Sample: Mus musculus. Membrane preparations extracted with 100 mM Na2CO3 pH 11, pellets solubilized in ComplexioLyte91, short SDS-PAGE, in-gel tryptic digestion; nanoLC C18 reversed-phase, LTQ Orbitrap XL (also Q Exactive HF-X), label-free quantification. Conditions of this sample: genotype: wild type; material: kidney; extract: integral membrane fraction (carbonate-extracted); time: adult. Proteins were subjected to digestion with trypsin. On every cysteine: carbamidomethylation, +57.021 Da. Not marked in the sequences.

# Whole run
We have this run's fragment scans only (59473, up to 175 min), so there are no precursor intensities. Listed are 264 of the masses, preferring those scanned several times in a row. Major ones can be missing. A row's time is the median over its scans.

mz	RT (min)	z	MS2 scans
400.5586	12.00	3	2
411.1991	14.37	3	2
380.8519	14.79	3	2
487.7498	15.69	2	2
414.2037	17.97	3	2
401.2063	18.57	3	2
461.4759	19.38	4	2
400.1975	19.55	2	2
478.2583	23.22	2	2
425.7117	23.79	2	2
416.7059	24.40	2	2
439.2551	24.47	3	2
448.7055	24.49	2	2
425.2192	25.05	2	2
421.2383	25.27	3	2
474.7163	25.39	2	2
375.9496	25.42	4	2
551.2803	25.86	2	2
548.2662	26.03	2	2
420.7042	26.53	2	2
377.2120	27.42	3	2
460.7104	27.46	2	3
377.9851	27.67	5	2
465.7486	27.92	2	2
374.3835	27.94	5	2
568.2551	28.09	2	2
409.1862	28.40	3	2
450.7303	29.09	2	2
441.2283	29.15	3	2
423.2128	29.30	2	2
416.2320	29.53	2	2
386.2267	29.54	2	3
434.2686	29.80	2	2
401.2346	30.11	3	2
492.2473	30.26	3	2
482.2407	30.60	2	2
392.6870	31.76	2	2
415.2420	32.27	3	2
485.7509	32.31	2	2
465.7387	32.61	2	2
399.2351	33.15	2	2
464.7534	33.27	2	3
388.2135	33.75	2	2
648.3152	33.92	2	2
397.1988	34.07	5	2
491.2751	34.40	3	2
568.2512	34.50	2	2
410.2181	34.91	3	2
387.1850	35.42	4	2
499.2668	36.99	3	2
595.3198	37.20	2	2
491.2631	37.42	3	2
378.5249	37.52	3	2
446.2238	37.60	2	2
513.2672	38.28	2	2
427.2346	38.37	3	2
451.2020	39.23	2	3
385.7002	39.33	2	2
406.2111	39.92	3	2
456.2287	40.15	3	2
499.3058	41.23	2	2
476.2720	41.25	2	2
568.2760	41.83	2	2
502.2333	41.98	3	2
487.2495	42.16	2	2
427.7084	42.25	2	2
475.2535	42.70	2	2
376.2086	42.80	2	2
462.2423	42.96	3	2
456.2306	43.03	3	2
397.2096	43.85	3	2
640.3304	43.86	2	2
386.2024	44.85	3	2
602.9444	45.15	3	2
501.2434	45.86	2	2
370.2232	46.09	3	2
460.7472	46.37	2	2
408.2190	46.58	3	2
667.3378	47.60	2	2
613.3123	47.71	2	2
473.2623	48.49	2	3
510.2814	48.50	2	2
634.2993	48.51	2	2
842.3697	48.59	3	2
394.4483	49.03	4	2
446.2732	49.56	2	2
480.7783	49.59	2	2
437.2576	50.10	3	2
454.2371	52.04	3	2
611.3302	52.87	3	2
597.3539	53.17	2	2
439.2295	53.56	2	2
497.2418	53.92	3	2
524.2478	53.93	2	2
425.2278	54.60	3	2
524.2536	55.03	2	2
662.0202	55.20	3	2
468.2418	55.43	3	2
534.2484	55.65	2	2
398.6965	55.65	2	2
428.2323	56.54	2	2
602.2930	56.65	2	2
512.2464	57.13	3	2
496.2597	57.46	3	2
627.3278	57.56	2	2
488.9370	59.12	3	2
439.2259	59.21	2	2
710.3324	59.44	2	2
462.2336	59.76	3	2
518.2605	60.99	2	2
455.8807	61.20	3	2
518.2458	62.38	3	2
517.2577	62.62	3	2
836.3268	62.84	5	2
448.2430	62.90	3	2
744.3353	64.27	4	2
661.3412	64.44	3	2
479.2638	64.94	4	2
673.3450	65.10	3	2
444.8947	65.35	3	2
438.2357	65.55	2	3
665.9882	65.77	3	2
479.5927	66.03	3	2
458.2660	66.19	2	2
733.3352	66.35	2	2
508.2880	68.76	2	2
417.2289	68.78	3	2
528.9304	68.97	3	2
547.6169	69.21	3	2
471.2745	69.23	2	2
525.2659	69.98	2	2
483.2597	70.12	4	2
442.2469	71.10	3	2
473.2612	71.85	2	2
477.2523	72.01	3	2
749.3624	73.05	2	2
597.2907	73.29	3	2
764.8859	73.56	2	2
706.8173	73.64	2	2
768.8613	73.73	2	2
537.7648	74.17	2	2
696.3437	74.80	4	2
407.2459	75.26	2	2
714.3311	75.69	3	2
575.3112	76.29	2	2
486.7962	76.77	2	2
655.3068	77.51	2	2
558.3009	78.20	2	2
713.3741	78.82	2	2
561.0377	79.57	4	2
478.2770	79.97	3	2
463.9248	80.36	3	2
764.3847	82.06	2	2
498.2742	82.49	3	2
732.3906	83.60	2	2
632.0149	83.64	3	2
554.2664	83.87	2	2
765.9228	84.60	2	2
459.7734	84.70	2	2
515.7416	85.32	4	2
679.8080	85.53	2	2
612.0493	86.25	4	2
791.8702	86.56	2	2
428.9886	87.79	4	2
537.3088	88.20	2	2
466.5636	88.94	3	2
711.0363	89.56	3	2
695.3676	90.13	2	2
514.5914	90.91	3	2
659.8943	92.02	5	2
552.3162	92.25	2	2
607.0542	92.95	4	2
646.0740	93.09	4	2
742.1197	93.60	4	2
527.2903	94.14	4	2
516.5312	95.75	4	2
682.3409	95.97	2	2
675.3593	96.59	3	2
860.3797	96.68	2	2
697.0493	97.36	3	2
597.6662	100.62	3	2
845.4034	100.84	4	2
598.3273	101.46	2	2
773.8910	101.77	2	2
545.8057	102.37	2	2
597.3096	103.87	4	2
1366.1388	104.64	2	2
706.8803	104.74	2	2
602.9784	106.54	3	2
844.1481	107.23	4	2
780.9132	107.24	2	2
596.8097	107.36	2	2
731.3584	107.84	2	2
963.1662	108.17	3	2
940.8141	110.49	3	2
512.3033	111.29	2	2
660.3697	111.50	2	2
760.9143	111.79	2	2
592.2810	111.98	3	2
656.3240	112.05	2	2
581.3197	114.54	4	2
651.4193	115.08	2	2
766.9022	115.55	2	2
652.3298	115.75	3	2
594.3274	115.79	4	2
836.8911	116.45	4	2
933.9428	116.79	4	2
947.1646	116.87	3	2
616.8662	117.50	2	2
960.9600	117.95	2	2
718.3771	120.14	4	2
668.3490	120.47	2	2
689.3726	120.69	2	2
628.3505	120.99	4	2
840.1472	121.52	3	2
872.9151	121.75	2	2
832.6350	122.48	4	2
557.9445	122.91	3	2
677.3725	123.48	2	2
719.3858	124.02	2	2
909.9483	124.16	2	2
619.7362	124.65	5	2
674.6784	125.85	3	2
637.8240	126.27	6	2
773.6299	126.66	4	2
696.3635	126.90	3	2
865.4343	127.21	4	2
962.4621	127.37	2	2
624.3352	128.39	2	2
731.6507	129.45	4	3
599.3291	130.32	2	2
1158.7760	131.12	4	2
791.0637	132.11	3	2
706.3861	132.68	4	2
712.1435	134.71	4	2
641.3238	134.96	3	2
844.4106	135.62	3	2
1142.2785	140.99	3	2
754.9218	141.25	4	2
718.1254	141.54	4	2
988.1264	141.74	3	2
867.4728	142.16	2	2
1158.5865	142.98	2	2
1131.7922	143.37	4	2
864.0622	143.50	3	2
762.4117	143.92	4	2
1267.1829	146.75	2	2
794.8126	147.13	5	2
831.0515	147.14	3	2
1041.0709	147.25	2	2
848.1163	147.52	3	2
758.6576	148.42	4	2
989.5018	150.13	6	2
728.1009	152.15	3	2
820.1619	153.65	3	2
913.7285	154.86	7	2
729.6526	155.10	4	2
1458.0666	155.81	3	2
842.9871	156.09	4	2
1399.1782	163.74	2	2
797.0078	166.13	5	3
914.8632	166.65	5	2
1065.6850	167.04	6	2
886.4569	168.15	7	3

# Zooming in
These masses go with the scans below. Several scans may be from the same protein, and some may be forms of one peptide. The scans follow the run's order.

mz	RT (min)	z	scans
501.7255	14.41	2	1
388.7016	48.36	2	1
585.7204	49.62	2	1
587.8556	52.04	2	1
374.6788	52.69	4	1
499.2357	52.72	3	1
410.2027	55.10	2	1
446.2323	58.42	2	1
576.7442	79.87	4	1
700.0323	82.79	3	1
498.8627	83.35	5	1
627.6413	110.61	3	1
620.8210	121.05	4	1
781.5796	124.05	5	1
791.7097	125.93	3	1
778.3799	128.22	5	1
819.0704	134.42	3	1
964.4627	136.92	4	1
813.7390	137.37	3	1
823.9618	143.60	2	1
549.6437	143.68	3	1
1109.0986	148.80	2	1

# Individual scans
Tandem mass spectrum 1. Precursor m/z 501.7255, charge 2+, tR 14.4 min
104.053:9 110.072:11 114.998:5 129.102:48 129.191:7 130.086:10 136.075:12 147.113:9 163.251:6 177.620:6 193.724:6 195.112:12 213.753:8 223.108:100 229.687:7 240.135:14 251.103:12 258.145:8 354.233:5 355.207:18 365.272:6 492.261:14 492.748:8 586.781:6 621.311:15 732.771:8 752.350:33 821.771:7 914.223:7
Rank 1: SYMEHHAK
Estimated confidence: 99%
From: Xaa-Pro aminopeptidase 2 (Xpnpep2, B1AVD1)
Ions assigned:
M immonium	104.05
H immonium	110.07
y(1)-18	129.10
y(1)-17	130.09
Y immonium	136.08
y(1)	147.11
a(2)	223.11
b(2)	251.10
y(3)	355.21
y(4)	492.26
y(5)	621.31
y(6)	752.35

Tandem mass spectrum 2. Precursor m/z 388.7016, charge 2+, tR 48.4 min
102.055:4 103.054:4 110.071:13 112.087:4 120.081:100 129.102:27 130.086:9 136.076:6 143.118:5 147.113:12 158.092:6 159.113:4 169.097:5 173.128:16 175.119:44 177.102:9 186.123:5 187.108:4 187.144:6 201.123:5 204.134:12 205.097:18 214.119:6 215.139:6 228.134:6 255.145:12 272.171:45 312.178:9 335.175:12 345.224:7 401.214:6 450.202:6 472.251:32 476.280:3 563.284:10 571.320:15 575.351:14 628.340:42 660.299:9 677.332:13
Rank 1: VNLDMGK
Estimated confidence: 99%
From: Probable phospholipid-transporting ATPase IIA (Atp9a, O70228) (or a close relative)
Ions assigned:
y(1)-18	129.10
y(1)-17	130.09
y(1)	147.11
a(2)	186.12
y(2)-17	187.11
y(2)	204.13
b(2)	214.12
y(3)	335.18
y(4)	450.20
y(5)	563.28
y(6)-17	660.30
y(6)	677.33

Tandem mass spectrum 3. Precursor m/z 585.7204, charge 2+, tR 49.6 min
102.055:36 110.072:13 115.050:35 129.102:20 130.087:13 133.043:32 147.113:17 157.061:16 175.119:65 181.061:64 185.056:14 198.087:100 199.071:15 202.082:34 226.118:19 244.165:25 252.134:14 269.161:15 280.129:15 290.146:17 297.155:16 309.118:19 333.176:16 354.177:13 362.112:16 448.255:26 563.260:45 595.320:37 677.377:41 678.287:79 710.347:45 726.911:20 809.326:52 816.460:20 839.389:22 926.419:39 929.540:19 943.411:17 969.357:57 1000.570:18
Rank 1: SNCMDCLDR
Estimated confidence: 99%
From: Phosphatidylinositol-3-phosphatase SAC1 (Sacm1l, Q9EP69)
Ions assigned:
C(cam) immonium	133.04
y(1)	175.12
b(2)-17	185.06
b(2)	202.08
y(2)	290.15
b(3)	362.11
y(4)	563.26
y(5)	678.29
y(6)	809.33
y(7)	969.36
Probable second peptide in the scan: GGESEDFSSVR [z=2] - b(2) 115.05, y(4) 448.26, y(5) 595.32, y(6) 710.35, y(7) 839.39, y(8) 926.42

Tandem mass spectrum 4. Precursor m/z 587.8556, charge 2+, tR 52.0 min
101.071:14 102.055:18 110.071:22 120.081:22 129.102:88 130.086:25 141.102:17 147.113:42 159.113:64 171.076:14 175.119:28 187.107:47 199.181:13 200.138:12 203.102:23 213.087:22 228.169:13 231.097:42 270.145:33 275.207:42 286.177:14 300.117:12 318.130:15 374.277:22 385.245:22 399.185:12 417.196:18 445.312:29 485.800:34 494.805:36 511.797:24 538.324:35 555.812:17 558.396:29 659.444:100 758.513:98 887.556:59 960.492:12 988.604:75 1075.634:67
Rank 1: VSTEVTLAVKK
Estimated confidence: 99%
From: Phosphatidylinositol-3-phosphatase SAC1 (Sacm1l, Q9EP69)
Ions assigned:
E immonium	102.06
y(1)-18	129.10
y(1)-17	130.09
y(1)	147.11
a(2)	159.11
b(2)	187.11
internal TE-28	203.10
internal TE-18	213.09
internal VK	228.17
internal TE	231.10
b(3)-18	270.15
y(2)	275.21
internal TLA	286.18
internal STE-18	300.12
internal STE	318.13
y(3)	374.28
internal VTLA	385.25
b(4)-18	399.19
b(4)	417.20
y(4)	445.31
y(9)-18^2	485.80
y(9)^2	494.81
y(10)^2	538.32
y(5)	558.40
y(6)	659.44
y(7)	758.51
y(8)	887.56
y(9)	988.60
y(10)	1075.63

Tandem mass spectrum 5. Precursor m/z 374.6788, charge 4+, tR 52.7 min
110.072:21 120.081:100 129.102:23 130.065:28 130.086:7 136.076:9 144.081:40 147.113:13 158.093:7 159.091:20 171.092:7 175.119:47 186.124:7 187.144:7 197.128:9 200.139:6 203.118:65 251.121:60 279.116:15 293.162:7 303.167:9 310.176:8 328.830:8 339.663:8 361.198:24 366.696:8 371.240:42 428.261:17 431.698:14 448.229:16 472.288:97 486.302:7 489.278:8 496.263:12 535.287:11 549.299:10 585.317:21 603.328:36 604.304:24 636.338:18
Rank 1: RPGGQHGGDWSWR
Estimated confidence: 90%
From: Mannosyl-oligosaccharide glucosidase (Mogs, Q80UM7)
Ions assigned:
H immonium	110.07
y(1)-17	158.09
W immonium	159.09
y(1)	175.12
y(2)	361.20
b(9)^2	431.70
y(3)	448.23
b(5)	496.26

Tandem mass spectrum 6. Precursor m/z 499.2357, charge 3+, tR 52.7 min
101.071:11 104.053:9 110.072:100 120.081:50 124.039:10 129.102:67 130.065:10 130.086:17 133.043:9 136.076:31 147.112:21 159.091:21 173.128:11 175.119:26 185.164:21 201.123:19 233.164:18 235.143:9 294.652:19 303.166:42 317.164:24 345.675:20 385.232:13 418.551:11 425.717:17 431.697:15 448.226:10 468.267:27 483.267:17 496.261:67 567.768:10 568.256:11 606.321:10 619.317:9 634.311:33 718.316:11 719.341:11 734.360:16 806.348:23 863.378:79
Same neutral mass as scan 5, in a different charge state and at about the same time. Shared peaks include scan 5's b(5), b(9)^2, y(1) and y(3).
Rank 1: RPGGQHGGDWSWR
Estimated confidence: 99%
From: Mannosyl-oligosaccharide glucosidase (Mogs, Q80UM7)
Ions assigned:
Q immonium	101.07
H immonium	110.07
W immonium	159.09
y(1)	175.12
b(6)^2	317.16
b(7)^2	345.68
b(9)^2	431.70
y(3)	448.23
a(5)	468.27
b(5)	496.26
b(11)^2	568.26
y(4)	634.31
y(6)	806.35
y(7)	863.38

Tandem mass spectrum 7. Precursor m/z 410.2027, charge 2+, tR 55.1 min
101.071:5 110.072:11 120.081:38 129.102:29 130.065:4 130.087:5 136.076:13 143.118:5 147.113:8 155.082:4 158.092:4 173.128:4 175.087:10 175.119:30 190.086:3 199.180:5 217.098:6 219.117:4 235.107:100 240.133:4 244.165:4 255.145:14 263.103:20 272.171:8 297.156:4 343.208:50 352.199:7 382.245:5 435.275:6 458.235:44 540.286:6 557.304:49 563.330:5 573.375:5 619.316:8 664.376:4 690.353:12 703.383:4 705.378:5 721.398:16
Rank 1: DFVDAPR
Estimated confidence: 99%
From: Phosphatidylinositol-3-phosphatase SAC1 (Sacm1l, Q9EP69)
Ions assigned:
F immonium	120.08
y(1)-17	158.09
y(1)	175.12
a(2)	235.11
y(2)-17	255.15
b(2)	263.10
y(2)	272.17
y(3)	343.21
y(4)	458.24
y(5)	557.30

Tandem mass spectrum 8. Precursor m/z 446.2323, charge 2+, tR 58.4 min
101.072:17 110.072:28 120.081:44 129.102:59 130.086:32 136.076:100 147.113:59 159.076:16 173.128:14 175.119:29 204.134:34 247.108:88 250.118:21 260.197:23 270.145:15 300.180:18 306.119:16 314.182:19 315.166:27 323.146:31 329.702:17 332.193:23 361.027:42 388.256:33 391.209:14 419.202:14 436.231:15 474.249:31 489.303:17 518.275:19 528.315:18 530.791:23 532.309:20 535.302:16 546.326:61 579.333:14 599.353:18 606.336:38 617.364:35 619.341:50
Rank 1: [Gln->pyro-Glu]-QYAGTGALK
Estimated confidence: 99%
From: Phosphatidylinositol-3-phosphatase SAC1 (Sacm1l, Q9EP69)
Ions assigned:
Q immonium	101.07
y(1)-18	129.10
y(1)-17	130.09
Y immonium	136.08
y(1)	147.11
internal GT	159.08
a(2)	247.11
y(2)	260.20
y(7)-18^2	300.18
y(4)	388.26
y(5)	489.30
y(6)-18	528.32
y(6)	546.33
y(7)-18	599.35
y(7)	617.36

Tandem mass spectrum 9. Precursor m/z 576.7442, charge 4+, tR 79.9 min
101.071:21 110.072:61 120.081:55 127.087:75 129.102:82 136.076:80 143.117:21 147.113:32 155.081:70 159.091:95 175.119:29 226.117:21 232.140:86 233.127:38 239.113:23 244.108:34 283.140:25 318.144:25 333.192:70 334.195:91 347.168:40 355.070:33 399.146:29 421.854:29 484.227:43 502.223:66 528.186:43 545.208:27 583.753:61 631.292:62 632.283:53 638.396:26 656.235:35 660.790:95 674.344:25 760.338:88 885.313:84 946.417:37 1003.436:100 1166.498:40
Rank 1: HTCEQGDGVGPYGWEFHDGR
Estimated confidence: 99%
From: Mannosyl-oligosaccharide glucosidase (Mogs, Q80UM7)
Ions assigned:
Q immonium	101.07
H immonium	110.07
F immonium	120.08
internal GP-28	127.09
Y immonium	136.08
internal GP	155.08
W immonium	159.09
y(1)	175.12
y(2)	232.14
b(2)	239.11
internal GW	244.11
internal GPY	318.14
y(3)	347.17
b(3)	399.15
y(10)^3	421.85
y(4)	484.23
y(8)^2	502.22
b(4)	528.19
y(9)^2	583.75
y(5)	631.29
y(10)^2	632.28
y(11)^2	660.79
y(6)	760.34
b(8)	885.31
y(7)	946.42
y(8)	1003.44
y(9)	1166.50

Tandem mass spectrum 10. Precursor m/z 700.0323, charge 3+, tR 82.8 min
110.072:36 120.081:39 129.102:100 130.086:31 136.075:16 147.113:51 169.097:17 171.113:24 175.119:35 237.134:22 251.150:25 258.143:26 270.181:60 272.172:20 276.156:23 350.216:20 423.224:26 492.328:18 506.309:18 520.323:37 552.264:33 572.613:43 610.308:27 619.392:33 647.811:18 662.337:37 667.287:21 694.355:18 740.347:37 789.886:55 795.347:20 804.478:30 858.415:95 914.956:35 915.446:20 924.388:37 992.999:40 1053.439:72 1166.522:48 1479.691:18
Rank 1: LGVLHVGQKLEEQDEFEK
Estimated confidence: 99%
From: Phosphatidylinositol-3-phosphatase SAC1 (Sacm1l, Q9EP69)
Ions assigned:
H immonium	110.07
F immonium	120.08
y(1)-18	129.10
y(1)-17	130.09
y(1)	147.11
b(2)	171.11
internal HV	237.13
internal LH	251.15
y(2)-18	258.14
b(3)	270.18
y(2)	276.16
internal VLH	350.22
y(3)	423.22
a(5)	492.33
b(5)	520.32
y(4)	552.26
y(15)^3	610.31
b(6)	619.39
y(10)^2	647.81
y(17)^3	662.34
y(5)	667.29
precursor-17^3	694.36
y(12)^2	740.35
y(13)^2	789.89
y(6)	795.35
b(8)	804.48
y(14)^2	858.42
y(15)^2	914.96
y(7)	924.39
y(17)^2	993.00
y(8)	1053.44
y(9)	1166.52
y(12)	1479.69

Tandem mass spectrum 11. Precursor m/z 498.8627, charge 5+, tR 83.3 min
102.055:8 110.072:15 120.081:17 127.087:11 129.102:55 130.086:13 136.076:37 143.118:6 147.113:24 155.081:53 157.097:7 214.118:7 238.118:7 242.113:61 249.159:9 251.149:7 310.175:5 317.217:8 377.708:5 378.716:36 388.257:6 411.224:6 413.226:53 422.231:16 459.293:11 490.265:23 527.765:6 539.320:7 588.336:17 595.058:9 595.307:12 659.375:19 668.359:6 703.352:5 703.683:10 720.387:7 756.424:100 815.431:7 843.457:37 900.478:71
Compared with scan 10, the neutral mass is about 392.20 Da heavier. Recurring here: scan 10's y(1). Shifted by that mass: that scan's y(2) to 668.36 (y(5) here), y(3) to 815.43 (y(6) here).
Rank 1: LGVLHVGQKLEEQDEFEKTYK
Estimated confidence: 90%
From: Phosphatidylinositol-3-phosphatase SAC1 (Sacm1l, Q9EP69)
Ions assigned:
E immonium	102.06
H immonium	110.07
F immonium	120.08
y(1)-18	129.10
y(1)-17	130.09
Y immonium	136.08
a(2)	143.12
y(1)	147.11
y(2)	310.18
y(3)	411.22
y(4)	539.32
y(5)	668.36
y(17)^3	703.35
y(17)^3 iso1	703.68
y(6)	815.43

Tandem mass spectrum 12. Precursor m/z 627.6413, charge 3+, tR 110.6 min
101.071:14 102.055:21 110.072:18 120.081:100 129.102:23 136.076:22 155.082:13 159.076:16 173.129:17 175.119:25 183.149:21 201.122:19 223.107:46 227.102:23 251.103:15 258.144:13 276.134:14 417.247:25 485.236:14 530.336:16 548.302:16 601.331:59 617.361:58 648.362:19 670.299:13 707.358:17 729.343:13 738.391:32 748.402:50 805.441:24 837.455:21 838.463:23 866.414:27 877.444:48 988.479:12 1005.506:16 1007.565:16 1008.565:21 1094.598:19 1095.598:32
Rank 1: LSNTSPEFQEMSLLER
Estimated confidence: 99%
From: Phosphatidylinositol-3-phosphatase SAC1 (Sacm1l, Q9EP69)
Ions assigned:
Q immonium	101.07
E immonium	102.06
F immonium	120.08
a(2)	173.13
y(1)	175.12
b(2)	201.12
internal PE	227.10
internal FQ	276.13
y(3)	417.25
b(5)-18	485.24
y(4)	530.34
y(5)	617.36
b(7)	729.34
y(6)	748.40
y(7)	877.44
y(8)-17	988.48
y(8)	1005.51
Probable second peptide in the scan: TGIGSGLSLSGIVHPELSR [z=3] - b(2) 159.08, y(5) 601.33, y(6) 738.39, y(7) 837.46, y(9) 1007.57, y(10) 1094.60

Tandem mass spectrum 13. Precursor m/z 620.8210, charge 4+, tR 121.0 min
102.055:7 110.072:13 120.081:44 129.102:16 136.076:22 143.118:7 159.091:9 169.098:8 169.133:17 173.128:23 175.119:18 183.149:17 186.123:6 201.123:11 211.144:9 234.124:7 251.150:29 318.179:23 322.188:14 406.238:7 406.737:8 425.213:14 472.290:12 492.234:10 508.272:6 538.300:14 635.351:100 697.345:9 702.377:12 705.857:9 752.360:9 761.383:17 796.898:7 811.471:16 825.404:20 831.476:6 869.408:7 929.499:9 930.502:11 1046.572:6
Rank 1: LHAWFSWLHQSQAGPVPLSYR
Estimated confidence: 99%
From: Mannosyl-oligosaccharide glucosidase (Mogs, Q80UM7)
Ions assigned:
H immonium	110.07
F immonium	120.08
Y immonium	136.08
W immonium	159.09
internal LS-28	173.13
y(1)	175.12
internal PL-28	183.15
internal LS	201.12
internal PL	211.14
b(2)	251.15
y(5)^2	318.18
b(3)	322.19
y(3)	425.21
b(4)	508.27
y(4)	538.30
y(5)	635.35
b(11)^2	697.35
b(12)-18^2	752.36
b(12)^2	761.38
b(13)^2	796.90
b(14)^2	825.40
y(7)	831.48

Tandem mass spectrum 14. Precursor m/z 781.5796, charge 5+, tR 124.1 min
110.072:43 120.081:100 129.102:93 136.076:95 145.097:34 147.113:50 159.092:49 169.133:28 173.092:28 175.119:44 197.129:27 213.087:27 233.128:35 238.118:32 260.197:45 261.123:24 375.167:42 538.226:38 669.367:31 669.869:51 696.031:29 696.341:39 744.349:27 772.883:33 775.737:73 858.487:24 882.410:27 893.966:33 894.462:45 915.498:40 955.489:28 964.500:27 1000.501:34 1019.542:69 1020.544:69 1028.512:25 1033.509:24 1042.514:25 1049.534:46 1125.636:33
Rank 1: ATPYNYPVPVRDDGNM[Oxidation]PDVPSHPQDPLGPSLDWLK
Estimated confidence: 60%
From: NADH dehydrogenase [ubiquinone] 1 alpha subcomplex subunit 3 (Ndufa3, Q9CQ91), if the peptide is right
Ions assigned:
H immonium	110.07
y(1)-18	129.10
Y immonium	136.08
a(2)	145.10
y(1)	147.11
W immonium	159.09
b(2)	173.09
y(2)	260.20
internal PYN	375.17
y(7)	858.49
y(16)^2	893.97
y(16)^2 iso1	894.46
y(8)	915.50
y(19)^2	1049.53
y(10)	1125.64

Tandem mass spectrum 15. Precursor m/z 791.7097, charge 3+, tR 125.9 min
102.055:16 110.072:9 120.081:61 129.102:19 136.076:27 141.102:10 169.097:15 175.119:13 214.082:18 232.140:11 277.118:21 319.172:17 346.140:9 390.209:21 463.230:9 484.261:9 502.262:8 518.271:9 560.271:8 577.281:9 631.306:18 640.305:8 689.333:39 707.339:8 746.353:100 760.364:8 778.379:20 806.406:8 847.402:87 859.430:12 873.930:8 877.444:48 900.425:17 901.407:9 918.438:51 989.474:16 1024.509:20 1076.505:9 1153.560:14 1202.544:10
Rank 1: APFSVEFVFESGSAATGGNQASGR
Estimated confidence: 99%
From: Mannosyl-oligosaccharide glucosidase (Mogs, Q80UM7)
Ions assigned:
E immonium	102.06
F immonium	120.08
a(2)	141.10
b(2)	169.10
y(1)	175.12
y(2)	232.14
internal EF	277.12
y(3)	319.17
y(4)	390.21
b(5)	502.26
y(5)	518.27
internal PFSVE	560.27
b(6)	631.31
y(7)	689.33
internal PFSVEF	707.34
y(8)	746.35
b(7)-18	760.36
b(7)	778.38
y(9)	847.40
b(8)-18	859.43
b(8)	877.44
y(10)-18	900.43
y(10)-17	901.41
y(10)	918.44
y(11)	989.47
b(9)	1024.51
y(12)	1076.51
b(10)	1153.56
y(14)-18	1202.54

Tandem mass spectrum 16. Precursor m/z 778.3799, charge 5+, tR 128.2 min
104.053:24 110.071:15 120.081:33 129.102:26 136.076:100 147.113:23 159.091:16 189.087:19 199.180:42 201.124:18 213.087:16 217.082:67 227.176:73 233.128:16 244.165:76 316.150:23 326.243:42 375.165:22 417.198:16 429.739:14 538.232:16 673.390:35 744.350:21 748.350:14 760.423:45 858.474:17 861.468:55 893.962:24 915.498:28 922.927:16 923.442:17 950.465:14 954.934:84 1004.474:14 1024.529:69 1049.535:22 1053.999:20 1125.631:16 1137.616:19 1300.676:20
Rank 1: ATPYNYPVPVRDDGNMPDVPSHPQDPLGPSLDWLK
Estimated confidence: 60%
From: NADH dehydrogenase [ubiquinone] 1 alpha subcomplex subunit 3 (Ndufa3, Q9CQ91), if the peptide is right
Ions assigned:
M immonium	104.05
H immonium	110.07
y(1)-18	129.10
Y immonium	136.08
y(1)	147.11
W immonium	159.09
internal SLD	316.15
internal PYN	375.17
y(7)^2	429.74
internal PYNY	538.23
y(7)	858.47
y(16)^2	893.96
y(8)	915.50
y(19)^2	1049.54
y(10)	1125.63

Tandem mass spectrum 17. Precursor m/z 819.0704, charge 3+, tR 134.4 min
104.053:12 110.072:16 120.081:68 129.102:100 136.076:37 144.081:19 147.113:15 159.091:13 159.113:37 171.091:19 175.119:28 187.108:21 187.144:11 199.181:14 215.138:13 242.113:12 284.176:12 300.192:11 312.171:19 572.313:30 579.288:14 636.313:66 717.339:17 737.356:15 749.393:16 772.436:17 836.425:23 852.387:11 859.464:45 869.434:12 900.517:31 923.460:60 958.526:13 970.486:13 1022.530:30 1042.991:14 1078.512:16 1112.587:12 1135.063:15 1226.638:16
Rank 1: GSEKPLEQTFANMVSSLGSGM[Oxidation]IR
Estimated confidence: 90%
From: Phosphatidylinositol-3-phosphatase SAC1 (Sacm1l, Q9EP69)
Ions assigned:
M immonium	104.05
F immonium	120.08
y(1)	175.12
y(6)-64	572.31
y(5)	579.29
y(6)	636.31
b(13)^2	717.34
y(7)	749.39
y(8)	836.43
y(9)-64	859.46
b(8)	869.43
y(9)	923.46
y(10)-64	958.53
b(9)	970.49
y(10)	1022.53

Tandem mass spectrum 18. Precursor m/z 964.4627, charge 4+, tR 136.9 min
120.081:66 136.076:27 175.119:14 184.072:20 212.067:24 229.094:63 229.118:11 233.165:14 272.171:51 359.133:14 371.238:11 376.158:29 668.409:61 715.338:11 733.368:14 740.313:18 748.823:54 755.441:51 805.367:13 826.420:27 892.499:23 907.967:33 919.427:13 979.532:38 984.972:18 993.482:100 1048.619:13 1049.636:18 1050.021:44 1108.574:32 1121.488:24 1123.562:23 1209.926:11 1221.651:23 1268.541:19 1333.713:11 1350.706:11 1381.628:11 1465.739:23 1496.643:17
Rank 1: NNFSDGFRQDSIDLFLGNYSVDELESHSPLSVPR
Estimated confidence: 99%
From: Phosphatidylinositol-3-phosphatase SAC1 (Sacm1l, Q9EP69)
Ions assigned:
F immonium	120.08
Y immonium	136.08
y(1)	175.12
b(2)-17	212.07
b(2)	229.09
internal ID	229.12
y(2)	272.17
b(3)-17	359.13
y(3)	371.24
b(3)	376.16
y(6)	668.41
y(13)^2	733.37
b(13)-17^2	740.31
b(13)^2	748.82
y(7)	755.44
b(14)^2	805.37
y(15)^2	826.42
y(8)	892.50
y(9)	979.53
y(18)-17^2	984.97
y(18)^2	993.48
y(19)^2	1050.02
y(10)	1108.57
y(20)^2	1123.56
y(11)	1221.65
b(11)	1268.54
y(12)	1350.71
b(12)	1381.63
y(13)	1465.74
b(13)	1496.64

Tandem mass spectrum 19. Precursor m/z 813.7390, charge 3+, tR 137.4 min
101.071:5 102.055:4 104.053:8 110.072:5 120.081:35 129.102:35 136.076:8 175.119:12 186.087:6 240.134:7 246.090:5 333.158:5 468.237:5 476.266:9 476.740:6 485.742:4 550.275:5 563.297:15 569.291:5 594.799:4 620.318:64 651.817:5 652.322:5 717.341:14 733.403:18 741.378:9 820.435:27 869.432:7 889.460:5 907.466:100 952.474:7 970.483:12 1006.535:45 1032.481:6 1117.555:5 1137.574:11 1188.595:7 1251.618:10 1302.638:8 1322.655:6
Compared with scan 17, this peptide measures about 15.99 Da lighter. Shared peaks include scan 17's b(8), b(9), b(13)^2 and y(1). Moved by the same mass: scan 17's y(5) to 563.30, y(6) to 620.32, y(7) to 733.40, y(8) to 820.44, y(9) to 907.47.
Rank 1: GSEKPLEQTFANMVSSLGSGMIR
Estimated confidence: 99%
From: Phosphatidylinositol-3-phosphatase SAC1 (Sacm1l, Q9EP69)
Ions assigned:
Q immonium	101.07
E immonium	102.06
M immonium	104.05
F immonium	120.08
y(1)	175.12
internal AN	186.09
internal NM	246.09
internal FAN	333.16
y(4)	476.27
b(9)-18^2	476.74
b(9)^2	485.74
b(10)-18^2	550.28
y(5)	563.30
y(11)^2	569.29
b(11)^2	594.80
y(6)	620.32
b(12)^2	651.82
b(12)^2 iso1	652.32
b(13)^2	717.34
y(7)	733.40
b(7)	741.38
y(8)	820.44
b(8)	869.43
y(9)-18	889.46
y(9)	907.47
b(9)-18	952.47
b(9)	970.48
y(10)	1006.54
b(10)	1117.56
y(11)	1137.57
b(11)	1188.60
y(12)	1251.62
b(12)	1302.64
y(13)	1322.66

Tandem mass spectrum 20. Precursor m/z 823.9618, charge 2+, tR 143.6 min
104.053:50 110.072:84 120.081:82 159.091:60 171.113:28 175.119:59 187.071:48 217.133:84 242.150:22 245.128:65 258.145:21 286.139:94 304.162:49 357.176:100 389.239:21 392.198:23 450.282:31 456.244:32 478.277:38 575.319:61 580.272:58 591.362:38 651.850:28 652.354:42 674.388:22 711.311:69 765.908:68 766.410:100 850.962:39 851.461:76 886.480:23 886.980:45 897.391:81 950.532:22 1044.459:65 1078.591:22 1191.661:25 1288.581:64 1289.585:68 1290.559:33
Rank 1: DAVAVIQYLVWLEK
Estimated confidence: 99%
From: Xaa-Pro aminopeptidase 2 (Xpnpep2, B1AVD1)
Ions assigned:
W immonium	159.09
b(2)	187.07
internal AVA	242.15
a(3)	258.15
b(3)	286.14
b(4)	357.18
y(3)	389.24
b(5)	456.24
y(4)	575.32
y(5)	674.39
y(7)	950.53
y(8)	1078.59
Probable second peptide in the scan: ILNHIMAVTTHALDIGAMTPFFWMFEER [z=4] - y(1) 175.12, y(2) 304.16, b(4) 478.28, y(4) 580.27, b(5) 591.36, y(5) 711.31, y(6) 897.39, y(7) 1044.46, y(9) 1288.58

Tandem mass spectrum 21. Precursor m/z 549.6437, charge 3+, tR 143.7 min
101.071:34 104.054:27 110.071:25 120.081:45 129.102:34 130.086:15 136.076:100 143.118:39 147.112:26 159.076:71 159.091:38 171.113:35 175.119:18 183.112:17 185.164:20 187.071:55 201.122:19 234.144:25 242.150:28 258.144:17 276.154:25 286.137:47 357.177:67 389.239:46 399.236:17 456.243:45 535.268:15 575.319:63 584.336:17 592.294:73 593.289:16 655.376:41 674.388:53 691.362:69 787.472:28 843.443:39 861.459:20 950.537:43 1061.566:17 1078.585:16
The same neutral mass as scan 20, at another charge and at about the same time. The peaks in common include scan 20's b(3), b(4), b(5), y(3), y(4), y(5), y(7) and y(8).
Rank 1: DAVAVIQYLVWLEK
Estimated confidence: 99%
From: Xaa-Pro aminopeptidase 2 (Xpnpep2, B1AVD1)
Ions assigned:
Q immonium	101.07
y(1)-18	129.10
y(1)-17	130.09
Y immonium	136.08
internal AV-28	143.12
y(1)	147.11
a(2)	159.08
W immonium	159.09
internal AV	171.11
b(2)	187.07
internal IQ	242.15
a(3)	258.14
y(2)	276.15
b(3)	286.14
b(4)	357.18
y(3)	389.24
internal LVW	399.24
b(5)	456.24
y(4)	575.32
y(5)	674.39
y(6)	787.47
y(7)	950.54
y(8)-17	1061.57
y(8)	1078.59

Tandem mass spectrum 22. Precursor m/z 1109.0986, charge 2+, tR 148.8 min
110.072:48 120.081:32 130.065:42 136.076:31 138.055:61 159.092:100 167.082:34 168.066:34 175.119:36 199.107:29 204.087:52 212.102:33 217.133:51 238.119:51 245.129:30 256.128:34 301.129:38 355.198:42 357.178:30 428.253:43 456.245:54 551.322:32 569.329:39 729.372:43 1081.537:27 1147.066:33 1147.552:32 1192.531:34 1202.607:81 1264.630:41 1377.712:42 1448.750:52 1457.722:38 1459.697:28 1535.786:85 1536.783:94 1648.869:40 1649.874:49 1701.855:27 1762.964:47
Rank 1: TPTGVLLSALDETAWLFNLR
Estimated confidence: 90%
From: Xaa-Pro aminopeptidase 2 (Xpnpep2, B1AVD1)
Ions assigned:
F immonium	120.08
W immonium	159.09
y(1)	175.12
b(2)	199.11
internal PTG-18	238.12
internal PTG	256.13
internal PTGV	355.20
b(4)	357.18
a(5)	428.25
b(5)	456.25
b(6)-18	551.32
b(6)	569.33
y(10)	1264.63
y(11)	1377.71
y(12)	1448.75
y(13)	1535.79
y(13) iso1	1536.78
y(14)	1648.87
y(14) iso1	1649.87

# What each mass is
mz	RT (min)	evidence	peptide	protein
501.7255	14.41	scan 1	SYMEHHAK	Xpnpep2
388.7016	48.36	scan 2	VNLDMGK	Atp9a (or a close relative)
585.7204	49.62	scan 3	SNCMDCLDR	Sacm1l
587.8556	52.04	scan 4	VSTEVTLAVKK	Sacm1l
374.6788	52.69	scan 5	RPGGQHGGDWSWR	Mogs
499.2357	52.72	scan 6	RPGGQHGGDWSWR	Mogs
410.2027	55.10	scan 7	DFVDAPR	Sacm1l
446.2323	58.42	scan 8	[Gln->pyro-Glu]-QYAGTGALK	Sacm1l
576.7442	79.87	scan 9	HTCEQGDGVGPYGWEFHDGR	Mogs
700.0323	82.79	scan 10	LGVLHVGQKLEEQDEFEK	Sacm1l
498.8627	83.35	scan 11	LGVLHVGQKLEEQDEFEKTYK	Sacm1l
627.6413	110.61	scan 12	LSNTSPEFQEMSLLER	Sacm1l
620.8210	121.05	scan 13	LHAWFSWLHQSQAGPVPLSYR	Mogs
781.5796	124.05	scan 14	ATPYNYPVPVRDDGNM[Oxidation]PDVPSHPQDPLGPSLDWLK (uncertain)	Ndufa3, if the peptide is right
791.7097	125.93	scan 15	APFSVEFVFESGSAATGGNQASGR	Mogs
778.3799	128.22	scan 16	ATPYNYPVPVRDDGNMPDVPSHPQDPLGPSLDWLK (uncertain)	Ndufa3, if the peptide is right
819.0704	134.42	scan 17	GSEKPLEQTFANMVSSLGSGM[Oxidation]IR	Sacm1l
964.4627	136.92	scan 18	NNFSDGFRQDSIDLFLGNYSVDELESHSPLSVPR	Sacm1l
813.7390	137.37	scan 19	GSEKPLEQTFANMVSSLGSGMIR	Sacm1l
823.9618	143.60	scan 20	DAVAVIQYLVWLEK	Xpnpep2
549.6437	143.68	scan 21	DAVAVIQYLVWLEK	Xpnpep2
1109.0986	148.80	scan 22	TPTGVLLSALDETAWLFNLR	Xpnpep2

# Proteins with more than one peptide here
- Scans 1, 20, 21 and 22: 3 peptides of Xaa-Pro aminopeptidase 2 (Xpnpep2, B1AVD1). These scans cover residues 225-252 and 372-385 of its 674 residues.
- Scans 3, 4, 7, 8, 10, 11, 12, 17, 18 and 19: 9 peptides of Phosphatidylinositol-3-phosphatase SAC1 (Sacm1l, Q9EP69). These scans cover residues 36-46, 146-161, 312-334, 387-395, 415-435, 448-456, 484-517 and 573-579 of its 587 residues.
- Scans 5, 6, 9, 13 and 15: 4 peptides of Mannosyl-oligosaccharide glucosidase (Mogs, Q80UM7). These scans cover residues 134-153, 174-186, 325-348 and 538-558 of its 834 residues.